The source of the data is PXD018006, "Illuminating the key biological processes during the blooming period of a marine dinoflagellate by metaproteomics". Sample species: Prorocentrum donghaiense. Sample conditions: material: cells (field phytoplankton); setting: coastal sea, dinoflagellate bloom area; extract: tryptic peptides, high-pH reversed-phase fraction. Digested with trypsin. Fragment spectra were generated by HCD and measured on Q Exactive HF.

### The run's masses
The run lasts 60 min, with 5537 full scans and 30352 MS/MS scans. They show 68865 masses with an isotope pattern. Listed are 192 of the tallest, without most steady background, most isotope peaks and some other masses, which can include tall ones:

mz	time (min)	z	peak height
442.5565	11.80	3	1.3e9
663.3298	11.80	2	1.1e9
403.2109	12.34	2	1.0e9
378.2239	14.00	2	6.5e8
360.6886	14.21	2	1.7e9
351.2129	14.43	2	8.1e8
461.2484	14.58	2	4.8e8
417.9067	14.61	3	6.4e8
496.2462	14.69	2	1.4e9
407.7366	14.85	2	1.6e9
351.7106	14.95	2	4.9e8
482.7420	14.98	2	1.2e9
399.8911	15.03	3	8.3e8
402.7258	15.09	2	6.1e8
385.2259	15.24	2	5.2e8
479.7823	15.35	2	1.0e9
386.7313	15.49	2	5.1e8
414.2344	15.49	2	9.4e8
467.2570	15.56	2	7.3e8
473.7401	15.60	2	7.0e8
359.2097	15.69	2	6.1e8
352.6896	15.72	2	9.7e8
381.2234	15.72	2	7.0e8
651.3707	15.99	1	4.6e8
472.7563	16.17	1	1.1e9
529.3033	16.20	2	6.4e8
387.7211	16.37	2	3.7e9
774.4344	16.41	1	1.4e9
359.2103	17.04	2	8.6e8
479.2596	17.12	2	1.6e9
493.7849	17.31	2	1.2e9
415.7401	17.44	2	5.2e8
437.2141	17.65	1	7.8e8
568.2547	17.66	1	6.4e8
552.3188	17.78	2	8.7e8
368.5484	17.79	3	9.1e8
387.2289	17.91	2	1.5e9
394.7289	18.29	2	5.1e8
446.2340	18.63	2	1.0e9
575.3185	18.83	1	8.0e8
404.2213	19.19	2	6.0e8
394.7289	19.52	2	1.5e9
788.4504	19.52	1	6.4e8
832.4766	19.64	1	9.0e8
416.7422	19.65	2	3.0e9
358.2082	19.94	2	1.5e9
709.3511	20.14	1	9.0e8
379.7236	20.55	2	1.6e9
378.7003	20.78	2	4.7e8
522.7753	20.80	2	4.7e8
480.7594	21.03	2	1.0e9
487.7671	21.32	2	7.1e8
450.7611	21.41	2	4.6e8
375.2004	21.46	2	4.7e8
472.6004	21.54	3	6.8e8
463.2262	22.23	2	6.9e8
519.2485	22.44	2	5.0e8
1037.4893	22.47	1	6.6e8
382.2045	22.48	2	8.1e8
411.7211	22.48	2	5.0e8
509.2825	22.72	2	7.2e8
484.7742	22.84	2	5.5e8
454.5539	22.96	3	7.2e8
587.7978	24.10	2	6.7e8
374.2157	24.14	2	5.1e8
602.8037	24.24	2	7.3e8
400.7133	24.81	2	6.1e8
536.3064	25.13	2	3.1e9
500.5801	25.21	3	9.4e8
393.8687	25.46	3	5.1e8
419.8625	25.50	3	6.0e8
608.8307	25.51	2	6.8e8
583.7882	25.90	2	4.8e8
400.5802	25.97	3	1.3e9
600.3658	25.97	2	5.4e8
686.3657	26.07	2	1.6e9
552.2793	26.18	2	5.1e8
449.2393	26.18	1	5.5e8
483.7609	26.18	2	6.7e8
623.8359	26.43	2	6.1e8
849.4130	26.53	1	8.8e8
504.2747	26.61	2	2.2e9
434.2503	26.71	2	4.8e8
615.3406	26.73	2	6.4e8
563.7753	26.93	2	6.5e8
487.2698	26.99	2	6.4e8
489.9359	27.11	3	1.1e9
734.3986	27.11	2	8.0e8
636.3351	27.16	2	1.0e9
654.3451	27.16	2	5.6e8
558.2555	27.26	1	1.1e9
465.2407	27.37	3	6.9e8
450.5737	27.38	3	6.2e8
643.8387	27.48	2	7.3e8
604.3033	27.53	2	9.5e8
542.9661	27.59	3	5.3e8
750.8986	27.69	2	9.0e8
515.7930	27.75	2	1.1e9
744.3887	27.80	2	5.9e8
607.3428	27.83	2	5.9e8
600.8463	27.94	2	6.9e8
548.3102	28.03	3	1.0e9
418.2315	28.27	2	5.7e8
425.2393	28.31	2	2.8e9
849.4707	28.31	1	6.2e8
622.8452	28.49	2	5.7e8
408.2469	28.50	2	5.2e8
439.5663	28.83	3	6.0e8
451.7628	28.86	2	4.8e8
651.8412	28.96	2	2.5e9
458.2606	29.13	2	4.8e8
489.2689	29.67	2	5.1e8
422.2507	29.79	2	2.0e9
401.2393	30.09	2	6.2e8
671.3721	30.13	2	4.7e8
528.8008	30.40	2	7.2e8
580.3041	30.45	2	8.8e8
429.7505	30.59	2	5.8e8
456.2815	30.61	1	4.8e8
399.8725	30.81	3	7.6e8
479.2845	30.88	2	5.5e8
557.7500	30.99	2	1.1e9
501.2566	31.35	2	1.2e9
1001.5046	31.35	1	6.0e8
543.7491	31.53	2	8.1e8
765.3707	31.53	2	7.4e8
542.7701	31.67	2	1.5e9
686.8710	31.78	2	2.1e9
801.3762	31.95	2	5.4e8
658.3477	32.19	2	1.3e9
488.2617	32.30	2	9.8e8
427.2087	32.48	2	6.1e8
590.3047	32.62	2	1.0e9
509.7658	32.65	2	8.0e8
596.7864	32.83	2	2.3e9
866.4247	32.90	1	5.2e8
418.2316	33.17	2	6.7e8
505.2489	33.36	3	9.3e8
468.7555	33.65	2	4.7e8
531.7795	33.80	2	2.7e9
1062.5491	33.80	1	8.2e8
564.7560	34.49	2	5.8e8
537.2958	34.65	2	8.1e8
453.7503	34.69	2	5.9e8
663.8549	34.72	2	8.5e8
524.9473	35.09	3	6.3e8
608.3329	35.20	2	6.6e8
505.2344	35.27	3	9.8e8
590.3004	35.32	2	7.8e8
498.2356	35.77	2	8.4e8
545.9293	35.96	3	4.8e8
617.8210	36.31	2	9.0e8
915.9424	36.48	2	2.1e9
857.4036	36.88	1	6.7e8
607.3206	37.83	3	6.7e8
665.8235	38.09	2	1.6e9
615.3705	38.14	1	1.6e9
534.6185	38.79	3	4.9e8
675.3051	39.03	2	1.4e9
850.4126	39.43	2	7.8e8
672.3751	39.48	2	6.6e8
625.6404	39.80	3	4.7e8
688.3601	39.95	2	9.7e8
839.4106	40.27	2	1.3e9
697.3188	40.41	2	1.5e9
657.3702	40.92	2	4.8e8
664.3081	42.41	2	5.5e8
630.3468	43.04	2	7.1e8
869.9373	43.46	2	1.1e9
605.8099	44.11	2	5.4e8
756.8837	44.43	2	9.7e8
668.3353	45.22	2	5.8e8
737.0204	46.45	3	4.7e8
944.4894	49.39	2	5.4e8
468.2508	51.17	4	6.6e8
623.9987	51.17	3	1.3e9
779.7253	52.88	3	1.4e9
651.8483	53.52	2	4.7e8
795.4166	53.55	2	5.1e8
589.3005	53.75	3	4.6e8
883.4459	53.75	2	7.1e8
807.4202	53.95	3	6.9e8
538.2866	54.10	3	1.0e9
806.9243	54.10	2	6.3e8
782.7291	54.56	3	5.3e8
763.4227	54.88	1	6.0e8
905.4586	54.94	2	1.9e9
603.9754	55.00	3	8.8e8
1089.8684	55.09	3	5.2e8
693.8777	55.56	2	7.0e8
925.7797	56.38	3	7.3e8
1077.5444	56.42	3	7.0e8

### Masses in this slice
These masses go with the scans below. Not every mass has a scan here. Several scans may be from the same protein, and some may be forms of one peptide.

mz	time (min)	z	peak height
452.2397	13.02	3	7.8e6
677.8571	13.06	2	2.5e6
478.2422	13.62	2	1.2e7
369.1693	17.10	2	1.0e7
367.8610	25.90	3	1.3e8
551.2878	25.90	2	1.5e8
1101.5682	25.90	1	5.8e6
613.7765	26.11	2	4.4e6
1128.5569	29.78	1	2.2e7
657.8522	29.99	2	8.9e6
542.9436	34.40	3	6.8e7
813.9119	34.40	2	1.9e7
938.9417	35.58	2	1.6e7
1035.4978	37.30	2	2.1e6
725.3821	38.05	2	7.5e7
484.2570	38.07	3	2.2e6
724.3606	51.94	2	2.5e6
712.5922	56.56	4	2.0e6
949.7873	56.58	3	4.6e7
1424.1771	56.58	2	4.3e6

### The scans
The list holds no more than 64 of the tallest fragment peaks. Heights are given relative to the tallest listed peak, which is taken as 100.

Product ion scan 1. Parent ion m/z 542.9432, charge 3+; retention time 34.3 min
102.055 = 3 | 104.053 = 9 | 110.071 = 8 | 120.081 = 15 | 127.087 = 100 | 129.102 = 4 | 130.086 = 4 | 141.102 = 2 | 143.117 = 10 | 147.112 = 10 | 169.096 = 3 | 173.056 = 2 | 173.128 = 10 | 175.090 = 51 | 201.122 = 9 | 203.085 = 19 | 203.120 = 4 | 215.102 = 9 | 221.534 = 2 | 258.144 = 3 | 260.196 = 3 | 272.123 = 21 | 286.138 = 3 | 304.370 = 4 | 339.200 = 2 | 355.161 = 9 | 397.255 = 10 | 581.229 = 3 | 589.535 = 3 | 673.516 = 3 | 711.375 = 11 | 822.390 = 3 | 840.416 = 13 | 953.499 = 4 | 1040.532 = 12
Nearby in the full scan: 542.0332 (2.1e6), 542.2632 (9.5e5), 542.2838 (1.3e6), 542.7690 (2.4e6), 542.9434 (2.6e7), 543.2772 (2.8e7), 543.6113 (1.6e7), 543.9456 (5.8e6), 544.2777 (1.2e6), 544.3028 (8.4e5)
Labelled peaks: 102.055 immonium E; 104.053 immonium M; 110.071 immonium H; 129.102 y1-18; 130.086 y1-17; 147.112 y1; 173.056 int. DG; 173.128 int. LS-28; 175.090 a2; 201.122 int. LS; 203.085 b2; 215.102 int. VD; 258.144 int. GLS; 260.196 y2; 272.123 int. VDG; 286.138 int. DGL; 397.255 y3; 711.375 y6; 840.416 y7; 953.499 y8; 1040.532 y9
Putative peptide: AMVDGLSIENAEHIK (secure, 99%)
Protein: Adenylosuccinate lyase (PCOR1329_LOCUS85455, A0ABN9YFJ4, Prorocentrum cordatum)

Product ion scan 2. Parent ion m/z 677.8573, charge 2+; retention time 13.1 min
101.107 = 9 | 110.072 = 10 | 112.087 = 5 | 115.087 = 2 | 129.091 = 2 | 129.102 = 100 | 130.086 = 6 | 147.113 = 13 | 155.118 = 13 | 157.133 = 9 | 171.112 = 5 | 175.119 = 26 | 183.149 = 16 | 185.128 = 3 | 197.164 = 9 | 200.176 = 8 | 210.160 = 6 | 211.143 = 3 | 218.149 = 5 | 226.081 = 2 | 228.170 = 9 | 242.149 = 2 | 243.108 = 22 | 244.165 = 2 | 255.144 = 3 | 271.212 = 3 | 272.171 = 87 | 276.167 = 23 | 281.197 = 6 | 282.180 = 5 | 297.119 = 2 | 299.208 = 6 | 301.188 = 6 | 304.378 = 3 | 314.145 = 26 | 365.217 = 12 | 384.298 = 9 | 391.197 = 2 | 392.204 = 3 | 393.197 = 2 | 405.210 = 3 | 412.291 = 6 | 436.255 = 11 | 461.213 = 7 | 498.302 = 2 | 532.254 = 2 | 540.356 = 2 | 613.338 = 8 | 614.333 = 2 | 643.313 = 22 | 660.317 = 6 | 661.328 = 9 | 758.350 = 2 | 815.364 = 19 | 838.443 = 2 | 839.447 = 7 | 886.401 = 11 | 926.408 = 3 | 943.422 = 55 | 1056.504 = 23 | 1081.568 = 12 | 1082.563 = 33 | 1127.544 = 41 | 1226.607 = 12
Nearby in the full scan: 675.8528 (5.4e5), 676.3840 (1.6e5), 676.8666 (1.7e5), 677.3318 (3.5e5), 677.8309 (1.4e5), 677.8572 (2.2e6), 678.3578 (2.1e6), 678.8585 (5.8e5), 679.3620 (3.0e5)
Labelled peaks: 101.107 a1; 110.072 immonium H; 112.087 immonium R-17; 175.119 y1; 200.176 a2; 210.160 b2-18; 211.143 b2-17; 228.170 b2; 242.149 int. ALG; 271.212 a3; 276.167 y2; 281.197 b3-18; 282.180 b3-17; 299.208 b3; 384.298 a4; 405.210 y3; 412.291 b4; 643.313 y5; 758.350 y6; 815.364 y7; 886.401 y8; 943.422 y9; 1056.504 y10; 1127.544 y11; 1226.607 y12
Putative peptide: KVALGAGDTHETR (secure, 99%)
Protein: Uncharacterized protein (PCOR1329_LOCUS66942, A0ABN9WFX0, Prorocentrum cordatum)

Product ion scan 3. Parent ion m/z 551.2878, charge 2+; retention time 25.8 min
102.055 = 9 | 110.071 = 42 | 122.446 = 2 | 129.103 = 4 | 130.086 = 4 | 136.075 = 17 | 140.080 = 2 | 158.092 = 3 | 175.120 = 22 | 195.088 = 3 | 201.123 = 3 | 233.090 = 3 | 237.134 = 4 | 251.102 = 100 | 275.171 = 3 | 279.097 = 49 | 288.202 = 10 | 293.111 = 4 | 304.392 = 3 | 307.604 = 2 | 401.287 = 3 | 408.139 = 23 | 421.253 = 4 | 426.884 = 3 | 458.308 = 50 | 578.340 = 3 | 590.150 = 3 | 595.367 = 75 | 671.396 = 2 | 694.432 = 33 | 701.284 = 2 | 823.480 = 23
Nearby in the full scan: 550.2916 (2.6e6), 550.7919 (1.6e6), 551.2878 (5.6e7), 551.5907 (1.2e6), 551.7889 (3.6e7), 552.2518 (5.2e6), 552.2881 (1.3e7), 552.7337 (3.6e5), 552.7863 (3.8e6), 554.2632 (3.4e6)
Labelled peaks: 102.055 immonium E; 110.071 immonium H; 136.075 immonium Y; 158.092 y1-17; 175.120 y1; 195.088 int. HG; 237.134 int. VH; 251.102 a2; 279.097 b2; 288.202 y2; 293.111 int. YE; 401.287 y3; 408.139 b3; 421.253 int. HGII; 458.308 y4; 578.340 y5-17; 595.367 y5; 694.432 y6; 701.284 b6; 823.480 y7
Putative peptide: DYEVHGIIR (secure, 99%)
Protein: GDP-mannose 4,6-dehydratase (PCOR1329_LOCUS30541, A0ABN9SLA0, Prorocentrum cordatum)

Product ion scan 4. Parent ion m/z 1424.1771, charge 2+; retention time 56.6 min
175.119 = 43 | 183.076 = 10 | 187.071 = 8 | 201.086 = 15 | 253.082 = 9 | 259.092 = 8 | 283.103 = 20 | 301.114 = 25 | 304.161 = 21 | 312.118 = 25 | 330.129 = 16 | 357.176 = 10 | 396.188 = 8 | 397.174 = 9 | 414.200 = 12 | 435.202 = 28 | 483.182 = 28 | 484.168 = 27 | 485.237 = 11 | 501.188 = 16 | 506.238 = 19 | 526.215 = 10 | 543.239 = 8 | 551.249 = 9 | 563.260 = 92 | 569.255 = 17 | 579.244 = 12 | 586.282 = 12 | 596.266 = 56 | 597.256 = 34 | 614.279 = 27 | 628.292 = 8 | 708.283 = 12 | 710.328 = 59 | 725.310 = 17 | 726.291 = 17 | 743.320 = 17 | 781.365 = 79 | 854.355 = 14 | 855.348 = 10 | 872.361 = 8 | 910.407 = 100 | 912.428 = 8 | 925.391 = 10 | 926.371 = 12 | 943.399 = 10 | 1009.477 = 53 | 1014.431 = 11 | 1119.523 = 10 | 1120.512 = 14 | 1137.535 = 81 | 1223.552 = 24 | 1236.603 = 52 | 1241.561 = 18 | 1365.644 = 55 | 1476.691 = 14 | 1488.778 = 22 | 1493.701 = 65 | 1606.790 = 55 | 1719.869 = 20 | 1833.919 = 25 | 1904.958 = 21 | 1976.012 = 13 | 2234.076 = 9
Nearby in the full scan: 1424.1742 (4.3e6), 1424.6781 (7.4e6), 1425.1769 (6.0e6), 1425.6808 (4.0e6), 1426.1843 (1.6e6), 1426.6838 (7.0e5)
Labelled peaks: 175.119 y1; 183.076 b2-18; 187.071 int. EG; 201.086 b2; 259.092 int. EE; 283.103 int. EGN-18; 301.114 int. EGN; 304.161 y2; 312.118 b3-18; 330.129 b3; 357.176 int. NIE; 414.200 int. EGNI; 435.202 y3; 483.182 b5-18; 484.168 b5-17; 485.237 int. QEVQ; 501.188 b5; 506.238 y4; 563.260 y5; 586.282 a6; 596.266 b6-18; 597.256 b6-17; 614.279 b6; 710.328 y6; 725.310 b7-18; 726.291 b7-17; 743.320 b7; 781.365 y7; 854.355 b8-18; 872.361 b8; 910.407 y8; 925.391 b9-18; 926.371 b9-17; 943.399 b9; 1009.477 y9; 1014.431 b10; 1119.523 y10-18; 1120.512 y10-17; 1137.535 y10; 1223.552 b12-18; 1236.603 y11; 1241.561 b12; 1365.644 y12; 1493.701 y13; 1606.790 y14; 1719.869 y15; 1833.919 y16; 1904.958 y17; 2234.076 y20
Putative peptide: EAEGNIEEAANLLQEVQVEAFGAMER (secure, 99%)
Protein: PCI domain-containing protein (PCOR1329_LOCUS824, A0ABN9P8U8, Prorocentrum cordatum)

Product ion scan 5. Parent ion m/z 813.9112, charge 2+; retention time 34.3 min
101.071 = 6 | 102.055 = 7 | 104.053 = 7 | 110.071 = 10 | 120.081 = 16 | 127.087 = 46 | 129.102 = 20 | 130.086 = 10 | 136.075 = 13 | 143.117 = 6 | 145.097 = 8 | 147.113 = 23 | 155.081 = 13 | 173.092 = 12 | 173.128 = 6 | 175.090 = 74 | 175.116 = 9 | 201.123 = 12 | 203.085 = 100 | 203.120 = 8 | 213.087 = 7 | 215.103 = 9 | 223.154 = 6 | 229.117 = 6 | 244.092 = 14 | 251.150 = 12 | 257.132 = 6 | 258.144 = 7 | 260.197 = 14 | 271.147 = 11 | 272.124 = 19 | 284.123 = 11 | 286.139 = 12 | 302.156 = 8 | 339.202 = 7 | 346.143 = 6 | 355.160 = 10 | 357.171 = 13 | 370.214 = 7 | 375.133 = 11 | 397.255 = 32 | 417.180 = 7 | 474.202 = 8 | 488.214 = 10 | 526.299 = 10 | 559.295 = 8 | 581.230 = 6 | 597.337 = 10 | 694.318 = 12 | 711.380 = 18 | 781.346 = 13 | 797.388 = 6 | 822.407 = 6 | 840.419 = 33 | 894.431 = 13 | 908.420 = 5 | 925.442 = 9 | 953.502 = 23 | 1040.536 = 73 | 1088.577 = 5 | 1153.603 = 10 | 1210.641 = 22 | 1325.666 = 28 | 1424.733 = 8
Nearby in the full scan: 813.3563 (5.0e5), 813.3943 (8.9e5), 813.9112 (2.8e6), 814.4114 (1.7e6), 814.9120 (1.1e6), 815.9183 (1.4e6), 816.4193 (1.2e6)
Same neutral mass as scan 1, at another charge and at about the same time. The peaks in common include scan 1's b2, y1, y2, y3, y6, y7, y8 and y9.
Labelled peaks: 102.055 immonium E; 104.053 immonium M; 110.071 immonium H; 129.102 y1-18; 130.086 y1-17; 147.113 y1; 173.128 int. LS-28; 175.090 a2; 201.123 int. LS; 203.085 b2; 215.103 int. VD; 223.154 int. HI-28; 244.092 int. EN; 251.150 int. HI; 258.144 int. GLS; 260.197 y2; 272.124 int. VDG; 286.139 int. DGL; 302.156 b3; 346.143 int. MVD; 397.255 y3; 417.180 b4; 474.202 b5; 526.299 y4; 597.337 y5; 711.380 y6; 822.407 y7-18; 840.419 y7; 953.502 y8; 1040.536 y9; 1210.641 y11; 1325.666 y12; 1424.733 y13
Putative peptide: AMVDGLSIENAEHIK (secure, 99%)
Protein: Adenylosuccinate lyase (PCOR1329_LOCUS85455, A0ABN9YFJ4, Prorocentrum cordatum)

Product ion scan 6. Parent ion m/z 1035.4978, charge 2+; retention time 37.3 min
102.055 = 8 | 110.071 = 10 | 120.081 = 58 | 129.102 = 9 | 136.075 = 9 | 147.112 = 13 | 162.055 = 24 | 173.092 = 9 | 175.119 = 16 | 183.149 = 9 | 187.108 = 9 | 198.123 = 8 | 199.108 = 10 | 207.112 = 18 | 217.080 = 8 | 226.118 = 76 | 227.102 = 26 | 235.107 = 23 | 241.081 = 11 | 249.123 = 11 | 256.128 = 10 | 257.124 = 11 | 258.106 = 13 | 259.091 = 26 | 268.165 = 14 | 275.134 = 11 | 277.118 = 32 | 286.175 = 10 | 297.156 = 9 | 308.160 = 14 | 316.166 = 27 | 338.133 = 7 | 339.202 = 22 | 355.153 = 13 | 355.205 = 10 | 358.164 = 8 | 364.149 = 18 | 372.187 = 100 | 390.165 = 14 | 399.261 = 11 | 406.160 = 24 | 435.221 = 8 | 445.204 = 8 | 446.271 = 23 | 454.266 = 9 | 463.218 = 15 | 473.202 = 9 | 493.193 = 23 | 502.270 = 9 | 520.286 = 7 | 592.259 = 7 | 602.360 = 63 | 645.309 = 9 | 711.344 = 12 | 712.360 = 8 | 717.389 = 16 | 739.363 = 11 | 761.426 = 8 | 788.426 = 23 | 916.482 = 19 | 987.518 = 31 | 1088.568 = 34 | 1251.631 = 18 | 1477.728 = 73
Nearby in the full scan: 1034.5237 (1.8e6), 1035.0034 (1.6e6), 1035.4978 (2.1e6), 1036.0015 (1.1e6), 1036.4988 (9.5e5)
Labelled peaks: 102.055 immonium E; 120.081 immonium F; 136.075 immonium Y; 175.119 y1; 187.108 b2; 316.166 b3-18; 364.149 int. SFE; 372.187 int. TAQA; 390.165 int. PEY; 406.160 int. FEE; 435.221 a4; 445.204 b4-18; 446.271 y4; 463.218 b4; 493.193 int. SFEE; 592.259 b5; 602.360 y6; 717.389 y7; 739.363 y14(2+); 788.426 y8; 916.482 y9; 987.518 y10; 1088.568 y11; 1251.631 y12; 1477.728 y14
Putative peptide: VSFEEPEYTAQADGVGTLR selected as M+1 (secure, 99%)
Protein: GDP-mannose 4,6-dehydratase (PCOR1329_LOCUS30541, A0ABN9SLA0, Prorocentrum cordatum)

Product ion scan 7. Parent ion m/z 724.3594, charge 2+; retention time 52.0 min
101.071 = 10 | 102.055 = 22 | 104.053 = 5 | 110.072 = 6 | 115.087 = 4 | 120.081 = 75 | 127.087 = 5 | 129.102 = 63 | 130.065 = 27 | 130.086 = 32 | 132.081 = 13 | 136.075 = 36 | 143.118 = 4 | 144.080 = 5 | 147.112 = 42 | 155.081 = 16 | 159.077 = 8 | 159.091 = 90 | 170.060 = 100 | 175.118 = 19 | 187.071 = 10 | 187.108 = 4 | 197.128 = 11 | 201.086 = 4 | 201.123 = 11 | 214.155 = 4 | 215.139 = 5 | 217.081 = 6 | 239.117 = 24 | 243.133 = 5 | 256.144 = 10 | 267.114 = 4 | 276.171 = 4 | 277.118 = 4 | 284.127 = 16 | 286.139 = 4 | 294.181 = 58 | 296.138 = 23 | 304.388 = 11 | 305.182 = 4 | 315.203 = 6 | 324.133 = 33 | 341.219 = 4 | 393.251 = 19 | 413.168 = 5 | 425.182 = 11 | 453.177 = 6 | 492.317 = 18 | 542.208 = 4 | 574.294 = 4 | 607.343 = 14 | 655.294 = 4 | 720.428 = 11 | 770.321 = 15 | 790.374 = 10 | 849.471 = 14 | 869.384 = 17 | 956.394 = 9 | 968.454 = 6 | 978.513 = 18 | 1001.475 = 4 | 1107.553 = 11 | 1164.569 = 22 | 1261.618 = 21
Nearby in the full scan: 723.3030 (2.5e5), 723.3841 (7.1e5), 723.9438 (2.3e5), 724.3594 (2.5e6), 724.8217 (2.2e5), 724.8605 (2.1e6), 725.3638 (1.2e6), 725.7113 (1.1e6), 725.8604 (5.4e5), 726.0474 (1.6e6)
Labelled peaks: 102.055 immonium E; 120.081 immonium F; 127.087 int. PG-28; 129.102 y1-18; 130.086 y1-17; 147.112 y1; 155.081 int. PG; 159.077 int. GE-28; 159.091 immonium W; 187.071 int. GE; 215.139 int. EL-28; 243.133 int. EL; 256.144 a2; 276.171 y2-18; 294.181 y2; 393.251 y3; 413.168 int. PGEE; 492.317 y4; 542.208 int. PGEEE; 607.343 y5; 655.294 int. PGEEEL; 720.428 y6; 849.471 y7; 956.394 b8; 978.513 y8; 1107.553 y9; 1164.569 y10; 1261.618 y11
Putative peptide: WPGEEELDVVFK (secure, 99%)
Protein: EF-hand domain-containing protein (PCOR1329_LOCUS70108, A0ABN9WS72, Prorocentrum cordatum)

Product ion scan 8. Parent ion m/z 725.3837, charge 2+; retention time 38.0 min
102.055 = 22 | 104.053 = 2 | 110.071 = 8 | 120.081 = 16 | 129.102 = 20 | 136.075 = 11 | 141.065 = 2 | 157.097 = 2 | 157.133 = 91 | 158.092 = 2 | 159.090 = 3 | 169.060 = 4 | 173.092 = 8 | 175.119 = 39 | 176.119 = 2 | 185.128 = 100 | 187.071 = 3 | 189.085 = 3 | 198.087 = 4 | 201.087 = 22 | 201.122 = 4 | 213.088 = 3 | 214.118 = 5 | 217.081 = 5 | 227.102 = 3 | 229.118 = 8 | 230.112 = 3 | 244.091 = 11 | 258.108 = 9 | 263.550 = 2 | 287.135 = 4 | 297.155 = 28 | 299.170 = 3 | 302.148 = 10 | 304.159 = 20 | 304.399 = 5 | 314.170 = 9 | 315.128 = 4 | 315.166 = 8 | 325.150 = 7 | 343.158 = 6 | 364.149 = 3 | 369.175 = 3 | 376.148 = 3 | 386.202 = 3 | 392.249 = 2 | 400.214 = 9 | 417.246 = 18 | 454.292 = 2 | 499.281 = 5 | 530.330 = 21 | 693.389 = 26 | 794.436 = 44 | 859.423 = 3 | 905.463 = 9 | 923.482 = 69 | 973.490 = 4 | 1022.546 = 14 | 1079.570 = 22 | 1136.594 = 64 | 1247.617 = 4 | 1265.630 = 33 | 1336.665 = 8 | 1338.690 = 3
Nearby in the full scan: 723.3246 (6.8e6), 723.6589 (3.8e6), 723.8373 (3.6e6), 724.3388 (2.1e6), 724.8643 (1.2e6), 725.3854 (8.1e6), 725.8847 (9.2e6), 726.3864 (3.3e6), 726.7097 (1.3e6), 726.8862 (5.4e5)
Labelled peaks: 102.055 immonium E; 129.102 int. GV-28; 136.075 immonium Y; 157.097 int. GV; 157.133 a2; 158.092 y1-17; 169.060 int. EG-18; 173.092 int. AE-28; 175.119 y1; 185.128 b2; 187.071 int. EG; 201.087 int. AE; 201.122 int. VE-28; 214.118 int. GGV; 229.118 int. VE; 244.091 int. EGG; 258.108 int. AEG; 287.135 y2-17; 304.159 y2; 314.170 b3; 315.128 int. AEGG; 343.158 int. EGGV; 400.214 y3-17; 417.246 y3; 530.330 y4; 693.389 y5; 794.436 y6; 905.463 y7-18; 923.482 y7; 1022.546 y8; 1079.570 y9; 1136.594 y10; 1247.617 y11-18; 1265.630 y11; 1336.665 y12
Putative peptide: LAEGGVETYLIER (secure, 99%)
Protein: geranylgeranyl diphosphate reductase (PCOR1329_LOCUS83360, A0ABN9Y814, Prorocentrum cordatum)

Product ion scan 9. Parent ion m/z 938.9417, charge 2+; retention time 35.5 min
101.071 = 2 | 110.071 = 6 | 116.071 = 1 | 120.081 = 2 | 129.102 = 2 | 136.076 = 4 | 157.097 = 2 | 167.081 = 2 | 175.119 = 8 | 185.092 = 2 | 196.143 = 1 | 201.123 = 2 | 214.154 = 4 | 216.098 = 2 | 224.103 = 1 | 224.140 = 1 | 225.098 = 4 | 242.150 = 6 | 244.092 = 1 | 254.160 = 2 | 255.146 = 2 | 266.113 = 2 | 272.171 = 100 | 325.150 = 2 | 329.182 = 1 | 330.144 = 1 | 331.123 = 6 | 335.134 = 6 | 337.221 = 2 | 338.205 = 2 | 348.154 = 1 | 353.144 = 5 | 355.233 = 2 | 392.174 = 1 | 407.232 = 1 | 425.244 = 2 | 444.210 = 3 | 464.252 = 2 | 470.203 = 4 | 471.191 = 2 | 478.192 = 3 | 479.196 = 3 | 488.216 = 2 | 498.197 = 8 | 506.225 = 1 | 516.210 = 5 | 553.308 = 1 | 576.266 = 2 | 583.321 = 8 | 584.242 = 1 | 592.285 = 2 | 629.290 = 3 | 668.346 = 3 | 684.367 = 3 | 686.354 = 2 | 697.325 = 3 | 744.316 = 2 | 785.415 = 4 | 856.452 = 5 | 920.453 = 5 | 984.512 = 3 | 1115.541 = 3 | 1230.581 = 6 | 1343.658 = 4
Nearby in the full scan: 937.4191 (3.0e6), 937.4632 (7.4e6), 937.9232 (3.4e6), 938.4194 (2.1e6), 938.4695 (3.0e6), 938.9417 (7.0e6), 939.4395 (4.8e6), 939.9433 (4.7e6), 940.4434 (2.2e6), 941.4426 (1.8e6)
Labelled peaks: 101.071 immonium Q; 136.076 immonium Y; 157.097 int. PS-28; 167.081 int. PS-18; 175.119 y1; 185.092 int. PS; 254.160 y2-18; 255.146 y2-17; 266.113 b3-18; 272.171 y2; 330.144 int. PSY-18; 348.154 int. PSY; 353.144 b4-18; 488.216 int. LDMQ; 516.210 b5-18; 576.266 int. PSYLD; 583.321 y5; 629.290 b6-18; 684.367 y6; 744.316 b7-18; 785.415 y7; 856.452 y8; 984.512 y9; 1115.541 y10; 1230.581 y11; 1343.658 y12
Putative peptide: EGPSYLDMQATTPVDPR (secure, 99%)
Protein: cysteine desulfurase (PCOR1329_LOCUS44100, A0ABN9U0F9, Prorocentrum cordatum)

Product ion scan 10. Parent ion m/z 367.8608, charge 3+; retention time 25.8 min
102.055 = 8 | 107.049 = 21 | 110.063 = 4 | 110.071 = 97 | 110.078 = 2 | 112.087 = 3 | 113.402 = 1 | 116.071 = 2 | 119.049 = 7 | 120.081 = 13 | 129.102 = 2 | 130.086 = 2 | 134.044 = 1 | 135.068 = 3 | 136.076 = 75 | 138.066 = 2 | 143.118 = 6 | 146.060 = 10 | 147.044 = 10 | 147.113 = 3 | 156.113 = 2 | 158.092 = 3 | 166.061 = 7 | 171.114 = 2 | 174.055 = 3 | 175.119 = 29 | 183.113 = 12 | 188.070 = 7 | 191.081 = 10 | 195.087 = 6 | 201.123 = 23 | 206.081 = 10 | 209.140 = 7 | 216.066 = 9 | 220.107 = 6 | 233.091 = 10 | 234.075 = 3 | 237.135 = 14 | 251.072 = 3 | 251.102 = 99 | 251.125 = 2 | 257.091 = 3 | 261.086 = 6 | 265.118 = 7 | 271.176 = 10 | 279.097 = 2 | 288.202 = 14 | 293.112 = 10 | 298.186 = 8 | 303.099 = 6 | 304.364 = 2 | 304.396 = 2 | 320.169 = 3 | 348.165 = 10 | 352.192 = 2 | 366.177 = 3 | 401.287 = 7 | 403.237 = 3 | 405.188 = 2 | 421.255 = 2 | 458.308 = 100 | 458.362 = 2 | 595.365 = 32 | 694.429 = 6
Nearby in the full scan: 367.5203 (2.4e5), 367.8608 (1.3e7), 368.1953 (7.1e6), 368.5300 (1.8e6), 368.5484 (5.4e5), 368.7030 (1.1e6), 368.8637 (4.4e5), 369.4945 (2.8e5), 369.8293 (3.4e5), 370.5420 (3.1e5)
The same neutral mass as scan 3, in a different charge state and at about the same time. Shared peaks include scan 3's b2, y1, y2, y3, y4, y5 and y6.
Labelled peaks: 102.055 immonium E; 110.071 immonium H; 112.087 immonium R-17; 136.076 immonium Y; 143.118 int. GI-28; 158.092 y1-17; 171.114 int. GI; 175.119 y1; 195.087 int. HG; 209.140 int. VH-28; 237.135 int. VH; 251.102 a2; 261.086 b2-18; 265.118 int. YE-28; 271.176 y2-17; 279.097 b2; 288.202 y2; 293.112 int. YE; 298.186 y5(2+); 348.165 int. EVH-18; 366.177 int. EVH; 401.287 y3; 403.237 y7-18(2+); 421.255 int. HGII; 458.308 y4; 595.365 y5; 694.429 y6
Putative peptide: DYEVHGIIR (secure, 99%)
Protein: GDP-mannose 4,6-dehydratase (PCOR1329_LOCUS30541, A0ABN9SLA0, Prorocentrum cordatum)

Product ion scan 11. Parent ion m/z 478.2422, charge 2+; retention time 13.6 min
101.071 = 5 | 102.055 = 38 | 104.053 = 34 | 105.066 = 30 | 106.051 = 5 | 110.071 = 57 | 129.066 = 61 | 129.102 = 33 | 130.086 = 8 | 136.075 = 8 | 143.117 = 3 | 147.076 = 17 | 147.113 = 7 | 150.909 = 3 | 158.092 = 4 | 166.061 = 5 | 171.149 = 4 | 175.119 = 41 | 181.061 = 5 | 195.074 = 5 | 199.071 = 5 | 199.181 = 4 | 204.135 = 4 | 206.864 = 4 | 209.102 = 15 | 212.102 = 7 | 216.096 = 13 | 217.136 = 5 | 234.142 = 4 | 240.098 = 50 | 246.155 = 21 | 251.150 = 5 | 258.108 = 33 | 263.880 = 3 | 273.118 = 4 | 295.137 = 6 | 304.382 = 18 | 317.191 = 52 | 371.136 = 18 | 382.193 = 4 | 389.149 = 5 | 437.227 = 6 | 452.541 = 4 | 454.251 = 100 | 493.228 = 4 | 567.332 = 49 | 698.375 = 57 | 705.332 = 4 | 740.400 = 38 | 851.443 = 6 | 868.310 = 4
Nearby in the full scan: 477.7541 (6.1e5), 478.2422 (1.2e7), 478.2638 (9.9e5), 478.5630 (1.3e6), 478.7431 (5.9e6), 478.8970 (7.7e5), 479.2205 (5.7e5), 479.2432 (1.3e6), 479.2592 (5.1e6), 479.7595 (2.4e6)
Labelled peaks: 101.071 immonium Q; 102.055 a1; 104.053 immonium M; 110.071 immonium H; 158.092 y1-17; 175.119 y1; 209.102 int. HA; 240.098 b2-18; 246.155 y2; 251.150 int. IH; 258.108 b2; 317.191 y3; 371.136 b3-18; 389.149 b3; 437.227 y4-17; 454.251 y4; 567.332 y5; 698.375 y6
Putative peptide: EQMIHAAR (secure, 98%)
Protein: PCI domain-containing protein (PCOR1329_LOCUS824, A0ABN9P8U8, Prorocentrum cordatum)

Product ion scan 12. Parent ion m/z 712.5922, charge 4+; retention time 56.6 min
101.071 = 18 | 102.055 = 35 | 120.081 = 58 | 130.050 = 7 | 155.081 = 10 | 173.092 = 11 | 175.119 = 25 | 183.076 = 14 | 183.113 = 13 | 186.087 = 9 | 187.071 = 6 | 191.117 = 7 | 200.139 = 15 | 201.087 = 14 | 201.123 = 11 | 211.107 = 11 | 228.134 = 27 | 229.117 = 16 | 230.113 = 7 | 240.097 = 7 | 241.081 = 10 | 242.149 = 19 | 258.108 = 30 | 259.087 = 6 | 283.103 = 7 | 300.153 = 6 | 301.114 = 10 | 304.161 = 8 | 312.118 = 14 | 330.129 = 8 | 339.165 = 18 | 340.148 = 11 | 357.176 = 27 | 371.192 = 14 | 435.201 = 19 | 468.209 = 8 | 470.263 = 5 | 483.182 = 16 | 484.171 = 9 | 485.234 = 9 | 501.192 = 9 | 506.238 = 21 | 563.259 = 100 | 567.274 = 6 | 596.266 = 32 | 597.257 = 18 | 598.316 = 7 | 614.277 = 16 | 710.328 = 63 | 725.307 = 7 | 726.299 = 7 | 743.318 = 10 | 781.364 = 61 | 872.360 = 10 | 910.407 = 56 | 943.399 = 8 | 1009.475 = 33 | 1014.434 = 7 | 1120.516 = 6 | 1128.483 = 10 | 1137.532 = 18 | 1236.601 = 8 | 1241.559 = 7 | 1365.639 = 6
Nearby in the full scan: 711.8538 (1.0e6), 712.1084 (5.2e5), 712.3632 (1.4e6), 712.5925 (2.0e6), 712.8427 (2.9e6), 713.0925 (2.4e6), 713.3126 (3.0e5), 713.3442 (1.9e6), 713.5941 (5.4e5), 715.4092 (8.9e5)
The same neutral mass as scan 4, at another charge and at about the same time. Recurring here: scan 4's y5, y6, y7, y8, y9, y10, y11 and y12.
Labelled peaks: 101.071 immonium Q; 102.055 a1; 120.081 immonium F; 173.092 a2; 175.119 y1; 183.076 b2-18; 186.087 int. AN; 187.071 int. EG; 200.139 int. NI-28; 201.087 b2; 201.123 int. EV-28; 211.107 int. EV-18; 228.134 int. NI; 229.117 int. EV; 230.113 int. QE-28; 240.097 int. QE-18; 242.149 int. LQ; 258.108 int. QE; 283.103 int. EGN-18; 300.153 int. VEA; 301.114 int. EGN; 304.161 y2; 312.118 b3-18; 330.129 b3; 339.165 int. NIE-18; 357.176 int. NIE; 371.192 int. LQE; 435.201 y3; 470.263 int. LQEV; 483.182 b5-18; 484.171 b5-17; 485.234 int. QEVQ; 501.192 b5; 506.238 y4; 563.259 y5; 596.266 b6-18; 614.277 b6; 710.328 y6; 725.307 b7-18; 726.299 b7-17; 743.318 b7; 781.364 y7; 872.360 b8; 910.407 y8; 943.399 b9; 1009.475 y9; 1014.434 b10; 1120.516 y10-17; 1128.483 b11; 1137.532 y10; 1236.601 y11; 1241.559 b12; 1365.639 y12
Putative peptide: EAEGNIEEAANLLQEVQVEAFGAMER (secure, 99%)
Protein: PCI domain-containing protein (PCOR1329_LOCUS824, A0ABN9P8U8, Prorocentrum cordatum)

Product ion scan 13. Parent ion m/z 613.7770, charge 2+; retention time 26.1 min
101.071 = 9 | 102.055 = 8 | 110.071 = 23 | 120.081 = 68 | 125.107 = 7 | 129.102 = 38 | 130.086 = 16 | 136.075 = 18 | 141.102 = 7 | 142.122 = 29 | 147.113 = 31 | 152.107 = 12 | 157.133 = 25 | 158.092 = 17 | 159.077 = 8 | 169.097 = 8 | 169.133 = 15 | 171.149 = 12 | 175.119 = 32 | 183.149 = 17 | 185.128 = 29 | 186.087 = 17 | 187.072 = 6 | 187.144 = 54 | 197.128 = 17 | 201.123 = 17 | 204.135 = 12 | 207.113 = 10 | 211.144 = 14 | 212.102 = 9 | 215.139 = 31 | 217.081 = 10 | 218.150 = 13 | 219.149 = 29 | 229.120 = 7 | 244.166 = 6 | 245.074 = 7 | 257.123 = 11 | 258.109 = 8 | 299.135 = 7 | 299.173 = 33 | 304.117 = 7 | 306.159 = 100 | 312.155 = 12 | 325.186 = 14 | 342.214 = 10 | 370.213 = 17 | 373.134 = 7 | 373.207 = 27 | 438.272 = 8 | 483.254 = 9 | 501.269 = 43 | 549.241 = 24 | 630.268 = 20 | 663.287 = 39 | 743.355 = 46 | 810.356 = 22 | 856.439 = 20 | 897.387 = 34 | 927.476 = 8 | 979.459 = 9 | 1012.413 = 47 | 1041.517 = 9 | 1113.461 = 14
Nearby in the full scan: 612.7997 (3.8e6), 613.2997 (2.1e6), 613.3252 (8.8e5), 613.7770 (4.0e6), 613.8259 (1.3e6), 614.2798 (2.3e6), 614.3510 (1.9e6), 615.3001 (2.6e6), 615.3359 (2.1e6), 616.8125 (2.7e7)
Labelled peaks: 120.081 immonium F; 158.092 y1-17; 175.119 y1; 187.144 a2; 197.128 b2-18; 215.139 b2; 306.159 y2; 312.155 b3-18; 549.241 y5; 663.287 y6; 810.356 y7; 897.387 y8; 1012.413 y9; 1113.461 y10
Putative peptide: LTDSFNGADMR (secure, 99%)
Protein: Uncharacterized protein (PCOR1329_LOCUS16943, A0ABN9R1Z6, Prorocentrum cordatum)

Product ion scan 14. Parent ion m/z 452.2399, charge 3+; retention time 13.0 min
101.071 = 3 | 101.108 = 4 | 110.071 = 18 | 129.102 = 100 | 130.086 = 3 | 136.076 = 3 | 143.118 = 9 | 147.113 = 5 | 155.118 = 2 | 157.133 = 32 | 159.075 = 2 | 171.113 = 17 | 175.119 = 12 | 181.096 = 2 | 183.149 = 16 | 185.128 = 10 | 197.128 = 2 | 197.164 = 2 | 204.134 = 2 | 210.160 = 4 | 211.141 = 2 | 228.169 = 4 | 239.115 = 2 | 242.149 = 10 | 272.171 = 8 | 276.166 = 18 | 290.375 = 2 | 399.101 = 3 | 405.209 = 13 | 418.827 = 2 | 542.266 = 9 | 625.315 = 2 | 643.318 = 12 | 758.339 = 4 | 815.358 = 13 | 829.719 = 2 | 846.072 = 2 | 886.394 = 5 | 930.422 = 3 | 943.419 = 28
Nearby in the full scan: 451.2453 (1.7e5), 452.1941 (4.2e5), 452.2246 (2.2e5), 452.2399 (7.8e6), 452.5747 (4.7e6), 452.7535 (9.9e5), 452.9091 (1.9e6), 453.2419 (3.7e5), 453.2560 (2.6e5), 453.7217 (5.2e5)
Same neutral mass as scan 2, at another charge and at about the same time. Shared peaks include scan 2's y1, y2, y3, y5, y6, y7, y8 and y9.
Labelled peaks: 101.108 a1; 110.071 immonium H; 175.119 y1; 210.160 b2-18; 211.141 b2-17; 228.169 b2; 242.149 int. ALG; 276.166 y2; 405.209 y3; 542.266 y4; 625.315 y5-18; 643.318 y5; 758.339 y6; 815.358 y7; 886.394 y8; 943.419 y9
Putative peptide: KVALGAGDTHETR (secure, 99%)
Protein: Uncharacterized protein (PCOR1329_LOCUS66942, A0ABN9WFX0, Prorocentrum cordatum)

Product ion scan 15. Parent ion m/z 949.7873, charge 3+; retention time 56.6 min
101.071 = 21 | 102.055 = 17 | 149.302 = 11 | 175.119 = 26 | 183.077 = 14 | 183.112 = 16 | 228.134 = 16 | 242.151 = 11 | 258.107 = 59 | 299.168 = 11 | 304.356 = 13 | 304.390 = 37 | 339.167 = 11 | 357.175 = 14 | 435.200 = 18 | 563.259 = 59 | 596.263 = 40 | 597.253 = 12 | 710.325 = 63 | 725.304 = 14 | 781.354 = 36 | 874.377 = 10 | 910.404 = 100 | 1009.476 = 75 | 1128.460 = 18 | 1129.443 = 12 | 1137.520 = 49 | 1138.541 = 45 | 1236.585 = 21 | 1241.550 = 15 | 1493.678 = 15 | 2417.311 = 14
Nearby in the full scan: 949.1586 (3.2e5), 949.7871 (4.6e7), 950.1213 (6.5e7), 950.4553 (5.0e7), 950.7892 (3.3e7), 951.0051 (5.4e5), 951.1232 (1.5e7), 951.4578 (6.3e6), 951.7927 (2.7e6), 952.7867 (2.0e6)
Same neutral mass as scan 12, in a different charge state and at about the same time. The peaks in common include scan 12's y3, y5, y6, y7, y8, y9, y10 and y11.
Labelled peaks: 101.071 immonium Q; 102.055 a1; 175.119 y1; 183.077 b2-18; 228.134 int. NI; 258.107 int. QE; 299.168 int. ANL; 357.175 int. NIE; 435.200 y3; 563.259 y5; 596.263 b6-18; 597.253 b6-17; 710.325 y6; 725.304 b7-18; 781.354 y7; 910.404 y8; 1009.476 y9; 1128.460 b11; 1137.520 y10; 1236.585 y11; 1241.550 b12; 1493.678 y13
Putative peptide: EAEGNIEEAANLLQEVQVEAFGAMER (probable, 90%)
Protein: PCI domain-containing protein (PCOR1329_LOCUS824, A0ABN9P8U8, Prorocentrum cordatum)

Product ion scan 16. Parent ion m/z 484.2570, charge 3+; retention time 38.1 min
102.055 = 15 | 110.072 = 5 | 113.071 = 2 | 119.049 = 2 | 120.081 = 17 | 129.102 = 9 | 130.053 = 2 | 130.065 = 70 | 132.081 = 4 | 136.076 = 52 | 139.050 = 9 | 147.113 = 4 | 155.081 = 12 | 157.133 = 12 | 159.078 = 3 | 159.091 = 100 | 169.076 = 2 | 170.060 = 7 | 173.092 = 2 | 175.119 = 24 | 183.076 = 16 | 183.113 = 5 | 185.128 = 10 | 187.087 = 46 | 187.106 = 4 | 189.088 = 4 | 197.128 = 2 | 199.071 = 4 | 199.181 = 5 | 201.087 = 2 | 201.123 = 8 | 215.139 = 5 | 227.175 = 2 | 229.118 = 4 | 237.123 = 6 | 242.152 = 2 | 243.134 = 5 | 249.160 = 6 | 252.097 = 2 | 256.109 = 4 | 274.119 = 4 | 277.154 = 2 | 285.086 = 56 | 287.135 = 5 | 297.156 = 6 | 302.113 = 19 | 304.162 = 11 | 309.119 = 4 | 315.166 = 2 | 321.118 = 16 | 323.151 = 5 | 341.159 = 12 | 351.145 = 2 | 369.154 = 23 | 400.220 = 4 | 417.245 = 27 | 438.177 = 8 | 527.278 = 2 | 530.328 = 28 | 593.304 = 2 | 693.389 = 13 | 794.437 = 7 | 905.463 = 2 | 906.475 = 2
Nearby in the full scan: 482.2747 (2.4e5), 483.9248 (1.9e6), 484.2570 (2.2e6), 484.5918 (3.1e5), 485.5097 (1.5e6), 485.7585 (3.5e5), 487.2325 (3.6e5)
Labelled peaks: 102.055 immonium E; 136.076 immonium Y; 157.133 a2; 175.119 y1; 185.128 b2; 287.135 y2-17; 304.162 y2; 400.220 y3-17; 417.245 y3; 527.278 b6; 530.328 y4; 693.389 y5; 794.437 y6; 905.463 y7-18; 906.475 y7-18 13C
Putative peptide: LAEGGVETYLIER selected as M+1 (secure, 99%)
Protein: geranylgeranyl diphosphate reductase (PCOR1329_LOCUS83360, A0ABN9Y814, Prorocentrum cordatum)

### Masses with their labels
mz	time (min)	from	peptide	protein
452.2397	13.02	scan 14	KVALGAGDTHETR	Uncharacterized protein (A0ABN9WFX0)
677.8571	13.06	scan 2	KVALGAGDTHETR	Uncharacterized protein (A0ABN9WFX0)
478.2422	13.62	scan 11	EQMIHAAR	PCI domain-containing protein (A0ABN9P8U8)
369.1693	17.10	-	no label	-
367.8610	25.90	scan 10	DYEVHGIIR	GDP-mannose 4,6-dehydratase (A0ABN9SLA0)
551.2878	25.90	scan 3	DYEVHGIIR	GDP-mannose 4,6-dehydratase (A0ABN9SLA0)
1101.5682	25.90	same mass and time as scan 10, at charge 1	DYEVHGIIR	GDP-mannose 4,6-dehydratase (A0ABN9SLA0)
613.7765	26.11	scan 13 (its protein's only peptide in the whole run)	LTDSFNGADMR	Uncharacterized protein (A0ABN9R1Z6) (rests on one peptide)
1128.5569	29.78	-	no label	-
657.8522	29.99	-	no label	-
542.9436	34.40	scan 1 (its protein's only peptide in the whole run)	AMVDGLSIENAEHIK	Adenylosuccinate lyase (A0ABN9YFJ4) (rests on one peptide)
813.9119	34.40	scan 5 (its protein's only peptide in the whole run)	AMVDGLSIENAEHIK	Adenylosuccinate lyase (A0ABN9YFJ4) (rests on one peptide)
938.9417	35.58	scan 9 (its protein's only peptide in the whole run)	EGPSYLDMQATTPVDPR	cysteine desulfurase (A0ABN9U0F9) (rests on one peptide)
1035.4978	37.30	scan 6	VSFEEPEYTAQADGVGTLR selected as M+1	GDP-mannose 4,6-dehydratase (A0ABN9SLA0)
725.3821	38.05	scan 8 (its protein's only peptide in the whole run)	LAEGGVETYLIER	geranylgeranyl diphosphate reductase (A0ABN9Y814) (rests on one peptide)
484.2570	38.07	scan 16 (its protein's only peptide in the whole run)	LAEGGVETYLIER selected as M+1	geranylgeranyl diphosphate reductase (A0ABN9Y814) (rests on one peptide)
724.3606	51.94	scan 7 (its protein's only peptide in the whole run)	WPGEEELDVVFK	EF-hand domain-containing protein (A0ABN9WS72) (rests on one peptide)
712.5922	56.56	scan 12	EAEGNIEEAANLLQEVQVEAFGAMER	PCI domain-containing protein (A0ABN9P8U8)
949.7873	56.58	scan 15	EAEGNIEEAANLLQEVQVEAFGAMER	PCI domain-containing protein (A0ABN9P8U8)
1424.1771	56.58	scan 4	EAEGNIEEAANLLQEVQVEAFGAMER	PCI domain-containing protein (A0ABN9P8U8)

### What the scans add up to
- Scans 3, 6 and 10: 2 peptides of GDP-mannose 4,6-dehydratase (PCOR1329_LOCUS30541, A0ABN9SLA0, Prorocentrum cordatum). These scans cover residues 26-34 and 87-105 of its 357 residues.
- Scans 4, 11, 12 and 15: 2 peptides of PCI domain-containing protein (PCOR1329_LOCUS824, A0ABN9P8U8, Prorocentrum cordatum). These scans cover residues 120-145 and 409-416 of its 423 residues.